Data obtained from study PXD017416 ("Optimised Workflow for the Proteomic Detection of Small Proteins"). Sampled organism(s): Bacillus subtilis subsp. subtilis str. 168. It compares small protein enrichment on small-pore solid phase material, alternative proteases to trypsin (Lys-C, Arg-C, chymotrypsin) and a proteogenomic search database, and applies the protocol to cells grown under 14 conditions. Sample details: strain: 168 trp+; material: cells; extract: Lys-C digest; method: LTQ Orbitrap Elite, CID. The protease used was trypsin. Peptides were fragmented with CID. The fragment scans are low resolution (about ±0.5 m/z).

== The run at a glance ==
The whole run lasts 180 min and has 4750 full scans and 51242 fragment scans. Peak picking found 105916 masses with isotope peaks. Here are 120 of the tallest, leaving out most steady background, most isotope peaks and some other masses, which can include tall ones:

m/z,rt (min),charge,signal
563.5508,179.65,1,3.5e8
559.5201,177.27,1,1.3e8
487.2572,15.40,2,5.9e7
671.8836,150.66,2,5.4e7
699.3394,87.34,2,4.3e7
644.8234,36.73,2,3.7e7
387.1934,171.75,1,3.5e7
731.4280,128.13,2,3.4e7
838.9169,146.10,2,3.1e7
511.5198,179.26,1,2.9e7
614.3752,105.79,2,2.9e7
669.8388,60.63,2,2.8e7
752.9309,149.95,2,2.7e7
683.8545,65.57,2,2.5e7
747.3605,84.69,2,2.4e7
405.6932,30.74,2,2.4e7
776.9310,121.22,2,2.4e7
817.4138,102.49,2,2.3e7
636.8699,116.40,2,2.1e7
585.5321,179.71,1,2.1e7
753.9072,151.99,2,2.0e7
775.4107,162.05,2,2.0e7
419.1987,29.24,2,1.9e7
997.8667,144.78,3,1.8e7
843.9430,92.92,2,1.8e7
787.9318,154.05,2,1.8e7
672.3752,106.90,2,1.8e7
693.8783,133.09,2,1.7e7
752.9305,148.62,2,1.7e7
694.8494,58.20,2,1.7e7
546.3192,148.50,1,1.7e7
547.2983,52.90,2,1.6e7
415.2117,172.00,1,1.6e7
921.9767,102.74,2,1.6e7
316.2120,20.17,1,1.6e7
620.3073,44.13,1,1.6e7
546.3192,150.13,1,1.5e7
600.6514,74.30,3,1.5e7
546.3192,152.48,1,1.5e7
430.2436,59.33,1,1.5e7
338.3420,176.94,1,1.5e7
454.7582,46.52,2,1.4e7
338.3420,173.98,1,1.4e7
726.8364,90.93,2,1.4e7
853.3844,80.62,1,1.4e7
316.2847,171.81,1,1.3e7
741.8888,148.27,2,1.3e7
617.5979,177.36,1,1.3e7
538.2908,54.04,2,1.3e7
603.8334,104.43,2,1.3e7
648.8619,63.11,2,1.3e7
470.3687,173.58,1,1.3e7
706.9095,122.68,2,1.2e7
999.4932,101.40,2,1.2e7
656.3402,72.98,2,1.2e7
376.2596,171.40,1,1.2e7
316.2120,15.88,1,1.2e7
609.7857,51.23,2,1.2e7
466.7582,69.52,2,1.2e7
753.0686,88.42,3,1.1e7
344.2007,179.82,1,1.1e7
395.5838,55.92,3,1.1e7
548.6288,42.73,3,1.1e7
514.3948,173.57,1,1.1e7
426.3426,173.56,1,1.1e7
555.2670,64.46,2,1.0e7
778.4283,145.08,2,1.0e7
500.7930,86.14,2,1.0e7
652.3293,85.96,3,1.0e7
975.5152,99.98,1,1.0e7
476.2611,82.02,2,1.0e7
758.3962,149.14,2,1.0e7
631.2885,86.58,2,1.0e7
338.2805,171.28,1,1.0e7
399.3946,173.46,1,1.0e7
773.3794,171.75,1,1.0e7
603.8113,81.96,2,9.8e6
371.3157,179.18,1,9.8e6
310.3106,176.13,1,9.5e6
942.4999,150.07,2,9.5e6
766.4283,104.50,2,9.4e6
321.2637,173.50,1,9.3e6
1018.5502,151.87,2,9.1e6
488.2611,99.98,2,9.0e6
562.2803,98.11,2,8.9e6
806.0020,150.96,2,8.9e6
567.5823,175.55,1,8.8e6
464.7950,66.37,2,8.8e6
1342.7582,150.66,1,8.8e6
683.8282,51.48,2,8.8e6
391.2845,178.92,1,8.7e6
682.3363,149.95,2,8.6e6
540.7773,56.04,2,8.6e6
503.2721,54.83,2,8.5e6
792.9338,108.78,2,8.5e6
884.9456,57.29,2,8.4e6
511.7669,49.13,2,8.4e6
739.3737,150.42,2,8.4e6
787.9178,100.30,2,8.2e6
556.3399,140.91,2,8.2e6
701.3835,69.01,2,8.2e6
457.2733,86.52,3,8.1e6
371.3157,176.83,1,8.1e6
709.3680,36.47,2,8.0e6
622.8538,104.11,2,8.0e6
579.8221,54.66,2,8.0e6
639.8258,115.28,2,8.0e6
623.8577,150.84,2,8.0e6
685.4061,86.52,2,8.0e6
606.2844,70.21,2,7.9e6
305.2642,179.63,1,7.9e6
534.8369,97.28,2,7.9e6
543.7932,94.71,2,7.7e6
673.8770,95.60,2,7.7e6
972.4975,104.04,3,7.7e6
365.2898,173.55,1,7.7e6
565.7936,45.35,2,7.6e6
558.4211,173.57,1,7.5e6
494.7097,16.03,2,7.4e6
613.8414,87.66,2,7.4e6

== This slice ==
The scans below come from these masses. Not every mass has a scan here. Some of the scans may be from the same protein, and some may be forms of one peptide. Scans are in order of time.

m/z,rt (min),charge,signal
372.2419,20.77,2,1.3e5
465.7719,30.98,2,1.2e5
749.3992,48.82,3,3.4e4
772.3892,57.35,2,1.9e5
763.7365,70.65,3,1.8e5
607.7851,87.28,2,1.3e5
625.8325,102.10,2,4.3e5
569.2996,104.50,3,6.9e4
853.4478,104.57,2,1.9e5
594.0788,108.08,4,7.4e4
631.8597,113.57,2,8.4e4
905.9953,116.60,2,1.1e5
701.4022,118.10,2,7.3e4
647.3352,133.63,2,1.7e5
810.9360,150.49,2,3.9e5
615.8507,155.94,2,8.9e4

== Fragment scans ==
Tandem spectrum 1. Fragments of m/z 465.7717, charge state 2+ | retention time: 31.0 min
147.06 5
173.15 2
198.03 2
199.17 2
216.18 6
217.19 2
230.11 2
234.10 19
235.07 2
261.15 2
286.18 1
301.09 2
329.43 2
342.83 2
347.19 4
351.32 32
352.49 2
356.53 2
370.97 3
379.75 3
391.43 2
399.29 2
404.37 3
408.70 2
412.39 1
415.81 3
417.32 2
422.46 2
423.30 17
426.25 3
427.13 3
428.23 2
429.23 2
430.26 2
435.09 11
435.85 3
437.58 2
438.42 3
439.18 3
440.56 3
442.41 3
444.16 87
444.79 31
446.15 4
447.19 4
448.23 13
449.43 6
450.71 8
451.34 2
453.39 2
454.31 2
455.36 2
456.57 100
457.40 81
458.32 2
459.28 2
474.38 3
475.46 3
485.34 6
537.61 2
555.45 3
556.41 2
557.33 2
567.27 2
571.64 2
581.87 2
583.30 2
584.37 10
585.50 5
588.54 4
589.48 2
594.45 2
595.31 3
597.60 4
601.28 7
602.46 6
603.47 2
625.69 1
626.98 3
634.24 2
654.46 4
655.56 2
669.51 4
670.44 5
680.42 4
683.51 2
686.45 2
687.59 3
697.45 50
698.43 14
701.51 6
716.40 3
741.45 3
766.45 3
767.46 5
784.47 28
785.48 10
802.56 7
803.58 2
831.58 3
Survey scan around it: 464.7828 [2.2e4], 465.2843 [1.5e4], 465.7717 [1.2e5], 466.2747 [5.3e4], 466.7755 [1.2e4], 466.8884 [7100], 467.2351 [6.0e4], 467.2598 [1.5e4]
Interpretation: (+43.01)-GEVRVISK (0.90)
Explained peaks: 147.06 y(1); 216.18 y(2)-H2O; 230.11 b(2); 234.10 y(2); 347.19 y(3); 351.32 y(6)++; 456.57 precursor-H2O++; 485.34 b(4); 584.37 b(5); 680.42 b(6)-NH3; 697.45 b(6); 698.43 b(6) isotope; 701.51 y(6); 766.45 b(7)-H2O; 767.46 b(7)-NH3; 784.47 b(7); 785.48 b(7) isotope

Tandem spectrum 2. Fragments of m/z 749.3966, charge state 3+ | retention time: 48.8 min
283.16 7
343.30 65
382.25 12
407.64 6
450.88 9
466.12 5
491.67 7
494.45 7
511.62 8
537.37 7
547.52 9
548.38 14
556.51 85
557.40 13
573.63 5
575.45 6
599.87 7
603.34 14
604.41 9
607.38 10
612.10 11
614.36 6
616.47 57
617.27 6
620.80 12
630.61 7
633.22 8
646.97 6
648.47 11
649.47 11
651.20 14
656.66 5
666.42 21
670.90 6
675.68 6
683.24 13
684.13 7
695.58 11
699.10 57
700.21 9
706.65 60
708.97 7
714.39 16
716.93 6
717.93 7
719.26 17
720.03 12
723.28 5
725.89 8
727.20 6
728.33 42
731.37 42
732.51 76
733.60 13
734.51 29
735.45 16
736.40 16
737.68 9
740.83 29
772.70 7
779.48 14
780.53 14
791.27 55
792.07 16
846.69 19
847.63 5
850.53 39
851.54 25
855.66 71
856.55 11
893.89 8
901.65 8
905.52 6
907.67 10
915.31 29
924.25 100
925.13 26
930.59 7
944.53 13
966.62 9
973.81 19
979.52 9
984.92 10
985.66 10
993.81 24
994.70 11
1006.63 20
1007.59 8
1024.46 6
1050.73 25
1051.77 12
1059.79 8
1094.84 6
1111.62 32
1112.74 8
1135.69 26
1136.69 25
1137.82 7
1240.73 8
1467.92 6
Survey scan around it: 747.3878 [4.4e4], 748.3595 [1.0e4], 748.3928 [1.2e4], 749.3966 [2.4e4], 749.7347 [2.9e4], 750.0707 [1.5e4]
Interpretation: AGATVHELAGVEPNPRVSTVNK (0.90)
Explained peaks: 283.16 b(4)-H2O; 343.30 y(3)-NH3; 382.25 b(5)-H2O; 450.88 y(8)++; 537.37 b(6); 548.38 y(5); 556.51 y(10)++; 612.10 y(11)-H2O++; 616.47 y(17)+++; 620.80 y(11)++; 648.47 b(7)-H2O; 666.42 b(7); 683.24 y(19)+++; 699.10 y(13)++; 734.51 y(14)++; 779.48 b(8); 791.27 y(15)++; 846.69 y(16)-H2O++; 850.53 b(9); 851.54 b(9) isotope; 855.66 y(16)++; 907.67 b(10); 924.25 y(17)++; 973.81 y(18)++; 993.81 b(20)++; 1006.63 b(11); 1007.59 b(11) isotope; 1050.73 b(21)++ or y(20)-H2O++; 1059.79 y(20)++; 1111.62 y(10); 1112.74 y(10) isotope; 1135.69 b(12); 1240.73 y(11); 1467.92 y(14)

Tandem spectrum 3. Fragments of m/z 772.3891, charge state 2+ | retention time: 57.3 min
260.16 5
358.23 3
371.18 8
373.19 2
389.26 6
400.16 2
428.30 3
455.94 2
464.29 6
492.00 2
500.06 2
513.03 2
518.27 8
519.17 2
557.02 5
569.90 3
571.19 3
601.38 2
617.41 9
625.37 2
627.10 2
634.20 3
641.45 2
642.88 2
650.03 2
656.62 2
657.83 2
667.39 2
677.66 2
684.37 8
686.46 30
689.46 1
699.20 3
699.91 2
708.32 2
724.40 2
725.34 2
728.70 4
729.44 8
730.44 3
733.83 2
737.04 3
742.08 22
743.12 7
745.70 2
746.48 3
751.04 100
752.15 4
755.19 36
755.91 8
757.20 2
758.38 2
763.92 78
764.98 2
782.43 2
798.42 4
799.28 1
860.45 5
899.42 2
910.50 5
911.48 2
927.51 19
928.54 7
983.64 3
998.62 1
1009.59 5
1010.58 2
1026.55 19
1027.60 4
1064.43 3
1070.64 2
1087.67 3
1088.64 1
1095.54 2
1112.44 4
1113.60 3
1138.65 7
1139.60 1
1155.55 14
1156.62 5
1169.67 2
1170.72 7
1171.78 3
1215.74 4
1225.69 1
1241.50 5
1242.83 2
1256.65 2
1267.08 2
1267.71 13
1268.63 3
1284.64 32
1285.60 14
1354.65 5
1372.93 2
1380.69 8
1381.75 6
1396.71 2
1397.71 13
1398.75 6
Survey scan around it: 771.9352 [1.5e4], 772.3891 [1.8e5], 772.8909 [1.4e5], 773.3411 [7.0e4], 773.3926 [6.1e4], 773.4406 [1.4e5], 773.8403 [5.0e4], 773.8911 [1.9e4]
Interpretation: (+43.01)-ERQNLNEVEELK (0.90)
Explained peaks: 260.16 y(2); 371.18 y(3)-H2O; 389.26 y(3); 518.27 y(4); 519.17 y(4) isotope; 571.19 b(4); 617.41 y(5); 684.37 b(5); 686.46 y(11)++; 729.44 y(6)-NH3; 730.44 y(6)-NH3 isotope; 746.48 y(6); 798.42 b(6); 799.28 b(6) isotope; 860.45 y(7); 899.42 a(7); 910.50 b(7)-NH3; 911.48 b(7)-NH3 isotope; 927.51 b(7); 928.54 b(7) isotope; 1009.59 b(8)-NH3; 1010.58 b(8)-NH3 isotope; 1026.55 b(8); 1027.60 b(8) isotope; 1070.64 y(9)-NH3; 1087.67 y(9); 1088.64 y(9) isotope; 1138.65 b(9)-NH3; 1139.60 b(9)-NH3 isotope; 1155.55 b(9); 1156.62 b(9) isotope; 1215.74 y(10); 1256.65 a(10); 1267.71 b(10)-NH3; 1268.63 b(10)-NH3 isotope; 1284.64 b(10); 1285.60 b(10) isotope; 1354.65 y(11)-NH3; 1380.69 b(11)-NH3; 1381.75 b(11)-NH3 isotope; 1397.71 b(11); 1398.75 b(11) isotope

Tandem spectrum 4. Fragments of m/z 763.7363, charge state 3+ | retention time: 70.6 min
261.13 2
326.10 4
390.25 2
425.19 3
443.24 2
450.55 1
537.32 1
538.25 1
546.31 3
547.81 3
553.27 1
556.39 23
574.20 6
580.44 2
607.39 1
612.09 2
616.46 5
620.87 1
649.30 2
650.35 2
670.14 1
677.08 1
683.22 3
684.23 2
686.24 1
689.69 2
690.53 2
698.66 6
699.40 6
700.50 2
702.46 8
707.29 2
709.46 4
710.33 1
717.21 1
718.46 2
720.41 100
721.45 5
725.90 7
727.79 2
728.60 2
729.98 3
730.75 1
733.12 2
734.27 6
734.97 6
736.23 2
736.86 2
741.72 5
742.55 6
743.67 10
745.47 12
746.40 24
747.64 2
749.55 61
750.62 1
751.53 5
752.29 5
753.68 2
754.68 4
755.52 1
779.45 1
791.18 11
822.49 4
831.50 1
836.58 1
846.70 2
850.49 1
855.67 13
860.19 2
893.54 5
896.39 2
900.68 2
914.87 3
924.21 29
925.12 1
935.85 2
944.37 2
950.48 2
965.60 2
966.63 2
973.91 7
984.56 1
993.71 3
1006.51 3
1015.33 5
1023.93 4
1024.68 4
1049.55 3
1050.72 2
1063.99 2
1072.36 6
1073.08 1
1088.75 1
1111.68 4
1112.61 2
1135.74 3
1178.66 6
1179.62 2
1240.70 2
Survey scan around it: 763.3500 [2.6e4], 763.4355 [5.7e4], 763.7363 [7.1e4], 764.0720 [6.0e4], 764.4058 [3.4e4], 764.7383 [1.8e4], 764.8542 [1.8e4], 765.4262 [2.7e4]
Against scan 2, this peptide measures about 43.02 Da heavier. Recurring here: that scan's y(10), y(10)++, y(11), y(15)++, y(16)++ and y(17)++. Moved by the same mass: scan 2's b(7) to 709.46, b(8) to 822.49, b(9) to 893.54, b(10) to 950.48, b(11) to 1049.55.
Interpretation: (+43.01)-AGATVHELAGVEPNPRVSTVNK (0.75); alternatively another sequence or form (0.25)
Explained peaks: 326.10 b(4)-H2O; 425.19 b(5)-H2O; 556.39 y(10)++; 709.46 b(7); 710.33 b(7) isotope; 743.67 b(15)++; 791.18 y(15)++; 822.49 b(8); 855.67 y(16)++; 893.54 b(9); 924.21 y(17)++; 950.48 b(10); 1049.55 b(11); 1111.68 y(10); 1112.61 y(10) isotope; 1178.66 b(12); 1179.62 b(12) isotope; 1240.70 y(11)

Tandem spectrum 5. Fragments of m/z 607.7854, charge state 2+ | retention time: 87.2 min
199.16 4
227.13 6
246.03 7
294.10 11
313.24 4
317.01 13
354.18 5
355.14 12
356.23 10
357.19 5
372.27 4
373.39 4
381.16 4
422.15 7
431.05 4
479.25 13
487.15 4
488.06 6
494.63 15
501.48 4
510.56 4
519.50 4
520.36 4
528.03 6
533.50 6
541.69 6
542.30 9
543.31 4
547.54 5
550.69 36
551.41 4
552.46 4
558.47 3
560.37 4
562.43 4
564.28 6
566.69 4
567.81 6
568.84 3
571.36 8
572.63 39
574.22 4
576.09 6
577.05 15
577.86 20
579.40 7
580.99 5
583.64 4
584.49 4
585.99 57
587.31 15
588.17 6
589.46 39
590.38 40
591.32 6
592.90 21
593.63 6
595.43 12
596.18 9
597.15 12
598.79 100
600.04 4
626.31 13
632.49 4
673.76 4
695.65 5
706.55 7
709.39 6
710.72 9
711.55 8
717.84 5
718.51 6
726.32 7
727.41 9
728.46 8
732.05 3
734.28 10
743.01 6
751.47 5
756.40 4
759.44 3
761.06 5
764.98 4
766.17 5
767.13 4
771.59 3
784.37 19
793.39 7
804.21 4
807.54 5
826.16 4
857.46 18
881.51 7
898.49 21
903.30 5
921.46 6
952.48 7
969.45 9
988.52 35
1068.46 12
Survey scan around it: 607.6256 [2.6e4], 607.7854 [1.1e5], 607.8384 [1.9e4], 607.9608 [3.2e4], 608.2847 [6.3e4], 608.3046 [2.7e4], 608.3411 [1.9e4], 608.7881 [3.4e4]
Interpretation: (+43.01)-AMANGTFGQFK (0.90)
Explained peaks: 246.03 b(2); 294.10 y(2); 317.01 b(3); 355.14 y(6)-H2O++; 422.15 y(3); 479.25 y(4); 550.69 y(10)++; 598.79 precursor-H2O++; 626.31 y(5); 709.39 y(6)-H2O; 727.41 y(6); 784.37 y(7); 793.39 b(8); 898.49 y(8); 903.30 b(9)-H2O; 921.46 b(9); 952.48 y(9)-NH3; 969.45 y(9); 1068.46 b(10)

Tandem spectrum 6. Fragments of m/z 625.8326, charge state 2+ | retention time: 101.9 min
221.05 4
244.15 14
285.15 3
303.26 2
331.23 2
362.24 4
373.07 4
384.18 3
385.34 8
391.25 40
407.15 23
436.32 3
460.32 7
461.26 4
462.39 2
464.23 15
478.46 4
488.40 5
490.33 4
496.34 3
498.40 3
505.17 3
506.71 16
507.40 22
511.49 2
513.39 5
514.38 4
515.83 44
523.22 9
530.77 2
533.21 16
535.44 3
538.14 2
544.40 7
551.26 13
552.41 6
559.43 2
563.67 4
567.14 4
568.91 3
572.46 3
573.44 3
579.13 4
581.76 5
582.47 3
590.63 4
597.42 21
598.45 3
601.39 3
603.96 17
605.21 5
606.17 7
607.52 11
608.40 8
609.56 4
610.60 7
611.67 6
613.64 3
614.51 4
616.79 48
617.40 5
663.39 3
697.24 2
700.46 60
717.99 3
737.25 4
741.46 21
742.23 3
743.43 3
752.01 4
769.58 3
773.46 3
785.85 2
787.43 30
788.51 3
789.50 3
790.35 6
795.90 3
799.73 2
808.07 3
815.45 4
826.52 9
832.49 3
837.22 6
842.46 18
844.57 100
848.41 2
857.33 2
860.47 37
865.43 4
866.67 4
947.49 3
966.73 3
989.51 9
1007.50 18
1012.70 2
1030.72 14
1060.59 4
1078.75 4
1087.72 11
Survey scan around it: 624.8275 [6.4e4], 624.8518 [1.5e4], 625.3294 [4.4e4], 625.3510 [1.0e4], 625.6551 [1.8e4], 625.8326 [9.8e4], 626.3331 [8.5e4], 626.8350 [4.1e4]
Interpretation: YGWGSPLVFPK (0.99)
Explained peaks: 221.05 b(2); 244.15 y(2); 385.34 y(7)-H2O++; 391.25 y(3); 407.15 b(3); 436.32 a(4); 464.23 b(4); 490.33 y(4); 515.83 y(9)++; 523.22 a(5); 533.21 b(5)-H2O; 551.26 b(5); 552.41 b(5) isotope; 616.79 precursor-H2O++; 700.46 y(6); 769.58 y(7)-H2O; 787.43 y(7); 788.51 y(7) isotope; 826.52 y(8)-H2O; 842.46 b(8)-H2O; 844.57 y(8); 860.47 b(8); 989.51 b(9)-H2O; 1007.50 b(9); 1030.72 y(9); 1087.72 y(10)

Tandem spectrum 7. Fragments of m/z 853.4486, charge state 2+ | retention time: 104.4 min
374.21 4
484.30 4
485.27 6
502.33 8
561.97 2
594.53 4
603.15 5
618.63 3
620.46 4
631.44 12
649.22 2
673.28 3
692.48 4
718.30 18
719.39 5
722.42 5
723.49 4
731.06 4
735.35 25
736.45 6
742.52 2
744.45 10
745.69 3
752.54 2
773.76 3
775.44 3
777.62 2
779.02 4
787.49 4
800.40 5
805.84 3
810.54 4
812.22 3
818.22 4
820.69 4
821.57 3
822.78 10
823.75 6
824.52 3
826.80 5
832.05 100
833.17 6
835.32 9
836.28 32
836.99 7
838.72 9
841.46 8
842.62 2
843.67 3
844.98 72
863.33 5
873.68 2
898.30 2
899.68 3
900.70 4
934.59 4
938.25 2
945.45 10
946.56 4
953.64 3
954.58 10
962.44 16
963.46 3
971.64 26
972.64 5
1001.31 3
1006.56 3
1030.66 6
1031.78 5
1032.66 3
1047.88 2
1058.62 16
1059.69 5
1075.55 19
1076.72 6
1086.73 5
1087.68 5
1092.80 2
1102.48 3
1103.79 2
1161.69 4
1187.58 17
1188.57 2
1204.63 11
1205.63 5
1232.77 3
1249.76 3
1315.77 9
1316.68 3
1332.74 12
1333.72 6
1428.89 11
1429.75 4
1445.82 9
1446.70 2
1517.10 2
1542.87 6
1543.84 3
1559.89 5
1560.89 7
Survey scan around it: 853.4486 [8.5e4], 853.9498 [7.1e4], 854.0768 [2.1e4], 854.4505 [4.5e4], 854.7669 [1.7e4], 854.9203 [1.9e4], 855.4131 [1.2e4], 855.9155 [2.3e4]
Interpretation: (+43.01)-RSGLYDQVIEQLNK (0.65); alternatively another sequence or form (0.35)
Explained peaks: 374.21 y(3); 484.30 y(4)-H2O; 485.27 y(4)-NH3; 502.33 y(4); 620.46 b(5); 631.44 y(5); 718.30 b(6)-NH3; 719.39 b(6)-NH3 isotope; 735.35 b(6); 736.45 b(6) isotope; 744.45 y(6); 863.33 b(7); 945.45 b(8)-NH3; 946.56 b(8)-NH3 isotope; 953.64 y(8)-H2O; 954.58 y(8)-NH3; 962.44 b(8); 963.46 b(8) isotope; 971.64 y(8); 972.64 y(8) isotope; 1058.62 b(9)-NH3; 1059.69 b(9)-NH3 isotope; 1075.55 b(9); 1076.72 b(9) isotope; 1187.58 b(10)-NH3; 1188.57 b(10)-NH3 isotope; 1204.63 b(10); 1205.63 b(10) isotope; 1249.76 y(10); 1315.77 b(11)-NH3; 1316.68 b(11)-NH3 isotope; 1332.74 b(11); 1333.72 b(11) isotope; 1428.89 b(12)-NH3; 1429.75 b(12)-NH3 isotope; 1445.82 b(12); 1446.70 b(12) isotope; 1542.87 b(13)-NH3; 1543.84 b(13)-NH3 isotope; 1559.89 b(13)

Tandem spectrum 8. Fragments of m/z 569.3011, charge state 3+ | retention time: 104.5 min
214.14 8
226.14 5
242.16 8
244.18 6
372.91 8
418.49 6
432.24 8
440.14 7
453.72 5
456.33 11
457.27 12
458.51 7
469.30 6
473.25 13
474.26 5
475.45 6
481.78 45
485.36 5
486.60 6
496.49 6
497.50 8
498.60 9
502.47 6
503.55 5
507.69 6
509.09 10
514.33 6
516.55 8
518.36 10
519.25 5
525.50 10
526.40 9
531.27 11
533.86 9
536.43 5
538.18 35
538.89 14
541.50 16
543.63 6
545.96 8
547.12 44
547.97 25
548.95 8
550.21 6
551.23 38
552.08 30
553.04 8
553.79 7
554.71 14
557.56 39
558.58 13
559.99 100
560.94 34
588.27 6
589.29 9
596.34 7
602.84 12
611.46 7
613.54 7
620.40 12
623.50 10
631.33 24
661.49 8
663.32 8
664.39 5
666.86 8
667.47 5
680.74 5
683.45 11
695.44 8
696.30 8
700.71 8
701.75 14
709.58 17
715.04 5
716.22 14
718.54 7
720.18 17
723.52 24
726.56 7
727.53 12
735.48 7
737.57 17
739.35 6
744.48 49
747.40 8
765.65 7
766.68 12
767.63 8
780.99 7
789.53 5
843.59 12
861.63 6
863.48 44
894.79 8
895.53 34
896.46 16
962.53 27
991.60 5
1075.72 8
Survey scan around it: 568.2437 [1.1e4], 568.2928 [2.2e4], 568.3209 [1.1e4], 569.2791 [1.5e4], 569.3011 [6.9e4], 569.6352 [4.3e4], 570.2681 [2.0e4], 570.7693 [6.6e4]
Interpretation: (+43.01)-RSGLYDQVIEQLNK (0.75); alternatively another sequence or form (0.25)
Explained peaks: 244.18 y(2)-NH3; 372.91 y(6)++; 432.24 b(7)++; 457.27 b(4); 481.78 b(8)++; 485.36 y(4)-NH3; 502.47 y(4); 538.18 b(9)++; 602.84 b(10)++; 620.40 b(5); 631.33 y(5); 666.86 b(11)++; 723.52 b(12)++; 727.53 y(6)-NH3; 735.48 b(6); 744.48 y(6); 843.59 y(7); 863.48 b(7); 962.53 b(8); 1075.72 b(9)

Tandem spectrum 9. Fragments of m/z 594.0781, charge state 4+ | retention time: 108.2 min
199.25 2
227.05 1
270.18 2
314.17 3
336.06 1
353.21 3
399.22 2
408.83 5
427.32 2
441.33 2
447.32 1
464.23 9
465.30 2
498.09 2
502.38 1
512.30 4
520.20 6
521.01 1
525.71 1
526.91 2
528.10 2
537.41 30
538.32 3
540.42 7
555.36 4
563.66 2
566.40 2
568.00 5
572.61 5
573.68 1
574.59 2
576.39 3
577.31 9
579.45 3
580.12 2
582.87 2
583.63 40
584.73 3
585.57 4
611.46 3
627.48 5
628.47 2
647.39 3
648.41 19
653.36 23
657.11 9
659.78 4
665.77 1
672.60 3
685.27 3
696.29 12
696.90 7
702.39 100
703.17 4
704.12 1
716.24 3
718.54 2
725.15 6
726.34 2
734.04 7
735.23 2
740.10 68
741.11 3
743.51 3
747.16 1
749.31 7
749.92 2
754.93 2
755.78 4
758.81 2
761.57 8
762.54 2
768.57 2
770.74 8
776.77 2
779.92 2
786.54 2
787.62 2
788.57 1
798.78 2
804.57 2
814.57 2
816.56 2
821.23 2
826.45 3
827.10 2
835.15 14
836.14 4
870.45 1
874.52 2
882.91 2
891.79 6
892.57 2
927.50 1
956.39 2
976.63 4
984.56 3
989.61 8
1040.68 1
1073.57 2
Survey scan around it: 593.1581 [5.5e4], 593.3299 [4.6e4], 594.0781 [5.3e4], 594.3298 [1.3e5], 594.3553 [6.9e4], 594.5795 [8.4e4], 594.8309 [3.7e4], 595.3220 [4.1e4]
Interpretation: (+43.01)-LIFGRGEVERLPEELKPYGK (0.70); alternatively another sequence or form (0.30)
Explained peaks: 399.22 b(3)-H2O; 464.23 y(4); 465.30 y(4) isotope; 648.41 b(11)-H2O++; 653.36 y(17)+++; 696.29 y(18)-H2O+++; 702.39 y(18)+++; 740.10 y(19)+++; 835.15 b(14)++ or y(14)-H2O++

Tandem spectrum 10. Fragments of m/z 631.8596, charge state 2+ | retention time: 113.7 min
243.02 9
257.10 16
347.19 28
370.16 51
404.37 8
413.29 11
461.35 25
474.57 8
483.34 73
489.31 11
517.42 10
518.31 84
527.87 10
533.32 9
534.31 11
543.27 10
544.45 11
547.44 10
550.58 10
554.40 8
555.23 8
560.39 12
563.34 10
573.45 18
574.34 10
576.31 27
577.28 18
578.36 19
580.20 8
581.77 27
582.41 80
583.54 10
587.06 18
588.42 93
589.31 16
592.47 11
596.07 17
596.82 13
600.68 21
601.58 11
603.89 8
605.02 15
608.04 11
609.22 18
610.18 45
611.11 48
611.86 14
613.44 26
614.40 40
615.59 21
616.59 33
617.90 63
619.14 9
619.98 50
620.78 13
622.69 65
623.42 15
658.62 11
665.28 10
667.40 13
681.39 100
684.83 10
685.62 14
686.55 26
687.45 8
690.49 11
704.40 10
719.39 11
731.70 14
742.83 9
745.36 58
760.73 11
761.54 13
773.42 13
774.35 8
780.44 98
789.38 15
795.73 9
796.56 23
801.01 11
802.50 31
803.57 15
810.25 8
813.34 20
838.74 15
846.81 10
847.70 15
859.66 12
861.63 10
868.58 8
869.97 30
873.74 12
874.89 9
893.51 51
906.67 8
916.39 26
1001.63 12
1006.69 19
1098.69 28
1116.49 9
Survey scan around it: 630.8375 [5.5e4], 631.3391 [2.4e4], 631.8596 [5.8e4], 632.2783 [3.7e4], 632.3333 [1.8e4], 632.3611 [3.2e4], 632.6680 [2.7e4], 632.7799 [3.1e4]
Interpretation: (+43.01)-NVLLVYGGGSIK (0.90)
Explained peaks: 257.10 b(2); 347.19 y(3); 370.16 b(3); 404.37 y(4); 461.35 y(5); 483.34 b(4); 518.31 y(6); 554.40 a(5); 582.41 b(5); 583.54 b(5) isotope; 622.69 precursor-H2O++; 681.39 y(7); 745.36 b(6); 780.44 y(8); 802.50 b(7); 803.57 b(7) isotope; 893.51 y(9); 1006.69 y(10)

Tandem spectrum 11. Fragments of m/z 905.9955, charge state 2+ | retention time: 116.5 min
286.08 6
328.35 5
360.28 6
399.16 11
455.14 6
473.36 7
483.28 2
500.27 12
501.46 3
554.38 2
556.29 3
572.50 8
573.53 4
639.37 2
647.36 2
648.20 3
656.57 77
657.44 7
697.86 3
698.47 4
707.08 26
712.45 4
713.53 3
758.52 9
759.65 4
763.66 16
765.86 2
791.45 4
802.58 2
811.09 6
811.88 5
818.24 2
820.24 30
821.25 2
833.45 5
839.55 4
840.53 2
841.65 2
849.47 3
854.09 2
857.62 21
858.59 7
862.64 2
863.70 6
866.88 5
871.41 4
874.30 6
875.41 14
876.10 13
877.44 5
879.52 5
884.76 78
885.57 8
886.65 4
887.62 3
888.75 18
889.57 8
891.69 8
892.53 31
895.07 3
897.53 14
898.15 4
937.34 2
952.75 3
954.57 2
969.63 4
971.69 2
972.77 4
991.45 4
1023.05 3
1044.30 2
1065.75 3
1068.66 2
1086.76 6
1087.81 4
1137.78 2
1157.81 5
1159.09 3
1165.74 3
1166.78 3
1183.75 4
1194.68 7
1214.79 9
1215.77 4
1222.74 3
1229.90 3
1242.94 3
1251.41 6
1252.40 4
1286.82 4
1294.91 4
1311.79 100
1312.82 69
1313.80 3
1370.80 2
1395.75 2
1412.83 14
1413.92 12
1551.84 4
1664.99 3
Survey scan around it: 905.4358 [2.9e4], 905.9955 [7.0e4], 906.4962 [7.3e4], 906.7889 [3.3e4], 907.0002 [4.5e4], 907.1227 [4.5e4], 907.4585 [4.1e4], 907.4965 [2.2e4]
Interpretation: (+43.01)-EILTPGANDVWVIGRK (0.85); alternatively another sequence or form (0.15)
Explained peaks: 360.28 y(3); 399.16 b(3); 473.36 y(4); 500.27 b(4); 501.46 b(4) isotope; 572.50 y(5); 656.57 y(12)++; 707.08 y(13)++; 758.52 y(6); 759.65 y(6) isotope; 763.66 y(14)++; 820.24 y(15)++; 857.62 y(7); 858.59 y(7) isotope; 1068.66 y(9)-H2O; 1086.76 y(9); 1087.81 y(9) isotope; 1214.79 y(11); 1215.77 y(11) isotope; 1311.79 y(12); 1312.82 y(12) isotope; 1395.75 y(13)-NH3; 1412.83 y(13); 1413.92 y(13) isotope; 1664.99 b(15)

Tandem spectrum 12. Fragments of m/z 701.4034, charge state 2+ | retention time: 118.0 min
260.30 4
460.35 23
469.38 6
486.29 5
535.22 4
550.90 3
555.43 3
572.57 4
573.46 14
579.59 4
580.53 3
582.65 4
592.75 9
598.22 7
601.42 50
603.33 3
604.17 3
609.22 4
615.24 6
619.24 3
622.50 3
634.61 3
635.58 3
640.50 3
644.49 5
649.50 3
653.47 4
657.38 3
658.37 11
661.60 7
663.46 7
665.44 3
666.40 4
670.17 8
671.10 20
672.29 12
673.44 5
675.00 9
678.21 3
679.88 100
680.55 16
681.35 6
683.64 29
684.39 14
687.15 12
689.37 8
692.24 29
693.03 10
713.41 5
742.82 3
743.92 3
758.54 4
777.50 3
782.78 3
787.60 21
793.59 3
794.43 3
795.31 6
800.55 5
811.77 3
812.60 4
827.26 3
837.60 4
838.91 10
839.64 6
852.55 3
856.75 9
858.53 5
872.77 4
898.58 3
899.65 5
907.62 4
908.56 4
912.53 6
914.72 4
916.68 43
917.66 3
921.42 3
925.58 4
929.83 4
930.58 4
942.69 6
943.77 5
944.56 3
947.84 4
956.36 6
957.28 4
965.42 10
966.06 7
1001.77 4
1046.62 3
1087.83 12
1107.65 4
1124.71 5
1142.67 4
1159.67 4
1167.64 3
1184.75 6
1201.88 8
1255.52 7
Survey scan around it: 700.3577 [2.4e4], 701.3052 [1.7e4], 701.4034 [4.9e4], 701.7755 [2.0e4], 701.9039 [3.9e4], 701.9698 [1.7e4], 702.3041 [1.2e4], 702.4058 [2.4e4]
Interpretation: SLNK(+43.01)EDVLSILK (0.90)
Explained peaks: 260.30 y(2); 460.35 y(4); 469.38 b(4)-NH3; 486.29 b(4); 555.43 y(5)-H2O; 573.46 y(5); 601.42 y(10)++; 615.24 b(5); 658.37 y(11)++; 692.24 precursor-H2O++; 713.41 b(6)-NH3; 787.60 y(7); 898.58 y(8)-H2O; 916.68 y(8); 917.66 y(8) isotope; 925.58 b(8)-NH3; 942.69 b(8); 1087.83 y(9); 1124.71 b(10)-H2O; 1142.67 b(10); 1184.75 y(10)-NH3; 1201.88 y(10)

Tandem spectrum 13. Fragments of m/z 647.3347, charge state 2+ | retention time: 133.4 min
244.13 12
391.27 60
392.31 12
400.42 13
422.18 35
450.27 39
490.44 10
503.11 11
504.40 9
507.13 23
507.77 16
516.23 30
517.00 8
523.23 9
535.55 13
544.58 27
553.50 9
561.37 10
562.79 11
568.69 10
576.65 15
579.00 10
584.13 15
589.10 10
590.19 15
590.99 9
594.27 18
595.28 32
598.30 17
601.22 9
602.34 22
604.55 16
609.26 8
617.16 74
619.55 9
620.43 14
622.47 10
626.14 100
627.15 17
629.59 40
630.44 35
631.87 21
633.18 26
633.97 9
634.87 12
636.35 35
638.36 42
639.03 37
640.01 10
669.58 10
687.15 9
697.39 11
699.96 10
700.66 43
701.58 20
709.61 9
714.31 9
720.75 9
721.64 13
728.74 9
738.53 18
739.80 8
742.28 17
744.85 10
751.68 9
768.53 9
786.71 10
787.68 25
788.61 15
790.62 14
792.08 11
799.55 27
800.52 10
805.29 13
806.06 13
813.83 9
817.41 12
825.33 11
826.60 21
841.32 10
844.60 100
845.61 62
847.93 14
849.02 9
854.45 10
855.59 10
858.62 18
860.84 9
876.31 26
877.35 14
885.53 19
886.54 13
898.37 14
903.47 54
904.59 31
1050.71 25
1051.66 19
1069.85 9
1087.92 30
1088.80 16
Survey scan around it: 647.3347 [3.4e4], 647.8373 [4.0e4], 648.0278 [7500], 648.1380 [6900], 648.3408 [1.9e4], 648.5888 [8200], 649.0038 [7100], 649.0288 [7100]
Against scan 6, this peptide measures about 43.00 Da heavier. Recurring here: that scan's y(2), y(3), y(4), y(6), y(7), y(8) and y(10). Shifted by that mass: scan 6's b(3) to 450.27, b(5) to 594.27, b(8) to 903.47, b(9) to 1050.71.
Interpretation: (+43.01)-YGWGSPLVFPK (0.85); alternatively another sequence or form (0.15)
Explained peaks: 244.13 y(2); 391.27 y(3); 392.31 y(3) isotope; 422.18 a(3); 450.27 b(3); 490.44 y(4); 507.13 b(4) or y(9)-H2O++; 594.27 b(5); 638.36 precursor-H2O++; 700.66 y(6); 701.58 y(6) isotope; 787.68 y(7); 788.61 y(7) isotope; 844.60 y(8); 845.61 y(8) isotope; 885.53 b(8)-H2O; 886.54 b(8)-H2O isotope; 903.47 b(8); 904.59 b(8) isotope; 1050.71 b(9); 1051.66 b(9) isotope; 1087.92 y(10); 1088.80 y(10) isotope

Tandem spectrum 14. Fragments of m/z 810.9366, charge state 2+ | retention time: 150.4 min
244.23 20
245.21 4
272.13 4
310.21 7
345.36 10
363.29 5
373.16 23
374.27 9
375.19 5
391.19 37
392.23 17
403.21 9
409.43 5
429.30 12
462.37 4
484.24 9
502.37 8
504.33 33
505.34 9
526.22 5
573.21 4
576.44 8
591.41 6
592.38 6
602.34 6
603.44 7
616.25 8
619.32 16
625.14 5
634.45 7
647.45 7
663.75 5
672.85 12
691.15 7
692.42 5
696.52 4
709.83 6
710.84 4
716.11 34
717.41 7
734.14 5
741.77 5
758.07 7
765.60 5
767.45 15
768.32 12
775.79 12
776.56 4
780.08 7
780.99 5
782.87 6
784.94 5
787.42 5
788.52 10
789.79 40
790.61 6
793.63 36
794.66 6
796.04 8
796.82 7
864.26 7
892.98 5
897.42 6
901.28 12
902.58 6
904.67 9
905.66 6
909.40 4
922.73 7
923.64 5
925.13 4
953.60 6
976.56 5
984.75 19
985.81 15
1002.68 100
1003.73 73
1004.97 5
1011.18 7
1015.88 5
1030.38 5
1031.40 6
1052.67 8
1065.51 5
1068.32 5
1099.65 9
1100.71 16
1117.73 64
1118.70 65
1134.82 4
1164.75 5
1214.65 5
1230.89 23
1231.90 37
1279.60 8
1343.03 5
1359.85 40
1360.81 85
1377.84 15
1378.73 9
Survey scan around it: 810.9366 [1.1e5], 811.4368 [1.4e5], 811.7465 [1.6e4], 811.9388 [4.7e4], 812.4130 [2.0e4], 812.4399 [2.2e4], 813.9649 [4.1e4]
Interpretation: (+43.01)-FSILDPVNTFTVPK (0.80); alternatively another sequence or form (0.20)
Explained peaks: 244.23 y(2); 363.29 a(3); 373.16 b(3)-H2O; 391.19 b(3); 504.33 b(4); 505.34 b(4) isotope; 616.25 y(11)++; 619.32 b(5); 672.85 y(12)++; 692.42 y(6); 716.11 y(13)++; 788.52 y(7)-H2O; 984.75 y(9)-H2O; 1002.68 y(9); 1003.73 y(9) isotope; 1099.65 y(10)-H2O; 1100.71 y(10)-NH3; 1117.73 y(10); 1230.89 y(11); 1359.85 b(12)-H2O; 1360.81 b(12)-NH3; 1377.84 b(12); 1378.73 b(12) isotope

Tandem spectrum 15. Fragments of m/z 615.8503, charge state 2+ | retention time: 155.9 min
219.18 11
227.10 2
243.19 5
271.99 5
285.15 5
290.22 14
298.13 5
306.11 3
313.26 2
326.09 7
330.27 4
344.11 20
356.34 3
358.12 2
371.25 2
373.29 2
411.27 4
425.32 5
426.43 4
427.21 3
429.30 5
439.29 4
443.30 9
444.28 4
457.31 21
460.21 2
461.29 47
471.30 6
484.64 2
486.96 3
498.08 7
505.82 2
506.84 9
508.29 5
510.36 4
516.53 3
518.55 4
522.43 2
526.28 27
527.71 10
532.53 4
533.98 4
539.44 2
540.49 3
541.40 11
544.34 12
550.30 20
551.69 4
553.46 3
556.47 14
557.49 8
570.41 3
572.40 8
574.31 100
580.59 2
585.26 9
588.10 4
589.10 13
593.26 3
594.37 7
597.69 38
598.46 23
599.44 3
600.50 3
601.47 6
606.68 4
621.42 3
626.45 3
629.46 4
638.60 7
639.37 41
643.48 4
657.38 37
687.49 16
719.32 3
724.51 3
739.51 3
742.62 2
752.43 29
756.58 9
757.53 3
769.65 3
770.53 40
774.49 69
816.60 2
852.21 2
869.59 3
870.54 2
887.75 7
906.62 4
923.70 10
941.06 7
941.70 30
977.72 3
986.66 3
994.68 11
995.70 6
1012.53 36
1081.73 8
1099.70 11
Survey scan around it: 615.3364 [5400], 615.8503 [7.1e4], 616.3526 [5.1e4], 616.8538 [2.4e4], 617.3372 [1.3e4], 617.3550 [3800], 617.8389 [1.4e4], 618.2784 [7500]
Interpretation: EDVLSILK(+43.01)ASL (0.90)
Explained peaks: 219.18 y(2); 227.10 b(2)-H2O; 290.22 y(3); 326.09 b(3)-H2O; 344.11 b(3); 429.30 a(4); 439.29 b(4)-H2O; 443.30 y(4)-H2O; 457.31 b(4); 461.29 y(4); 506.84 b(9)++; 526.28 b(5)-H2O; 544.34 b(5); 556.47 y(5)-H2O; 574.31 y(5); 639.37 b(6)-H2O; 657.38 b(6); 687.49 y(6); 752.43 b(7)-H2O; 756.58 y(7)-H2O; 770.53 b(7); 774.49 y(7); 869.59 y(8)-H2O; 941.70 b(8); 986.66 y(9); 994.68 b(9)-H2O; 995.70 b(9)-H2O isotope; 1012.53 b(9); 1081.73 b(10)-H2O; 1099.70 b(10)

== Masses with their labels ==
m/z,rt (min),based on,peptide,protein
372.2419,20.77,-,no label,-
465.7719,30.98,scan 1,(+43.01)-GEVRVISK,rimM
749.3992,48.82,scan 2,AGATVHELAGVEPNPRVSTVNK,yugJ
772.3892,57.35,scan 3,(+43.01)-ERQNLNEVEELK,rimM
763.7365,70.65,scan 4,(+43.01)-AGATVHELAGVEPNPRVSTVNK (uncertain),"yugJ, if the peptide is right"
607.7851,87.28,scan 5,(+43.01)-AMANGTFGQFK,yugJ
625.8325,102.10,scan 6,YGWGSPLVFPK,yugJ
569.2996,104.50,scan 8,(+43.01)-RSGLYDQVIEQLNK (uncertain),"yugJ, if the peptide is right"
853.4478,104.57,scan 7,(+43.01)-RSGLYDQVIEQLNK (uncertain),"yugJ, if the peptide is right"
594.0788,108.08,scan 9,(+43.01)-LIFGRGEVERLPEELKPYGK (uncertain),"yugJ, if the peptide is right"
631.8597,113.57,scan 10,(+43.01)-NVLLVYGGGSIK,yugJ (or a close relative)
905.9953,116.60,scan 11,(+43.01)-EILTPGANDVWVIGRK,rimM
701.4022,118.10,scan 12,SLNK(+43.01)EDVLSILK,yugJ
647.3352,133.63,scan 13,(+43.01)-YGWGSPLVFPK,yugJ
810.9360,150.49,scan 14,(+43.01)-FSILDPVNTFTVPK (uncertain),"yugJ, if the peptide is right"
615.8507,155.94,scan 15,EDVLSILK(+43.01)ASL,yugJ

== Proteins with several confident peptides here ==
- Scans 1, 3 and 11: 3 peptides of Ribosome maturation factor RimM (rimM, O31740). These scans cover residues 19-26, 71-82 and 124-139 of its 174 residues.
- Scans 2, 5, 6, 10, 12, 13 and 15: 6 peptides of Probable NADH-dependent butanol dehydrogenase 1 (yugJ, O05239). These scans cover residues 32-43, 58-79, 161-171 and 362-387 of its 387 residues. 1 of the peptides could also come from a close relative. Scans 4, 7, 8, 9 and 14 may belong here too.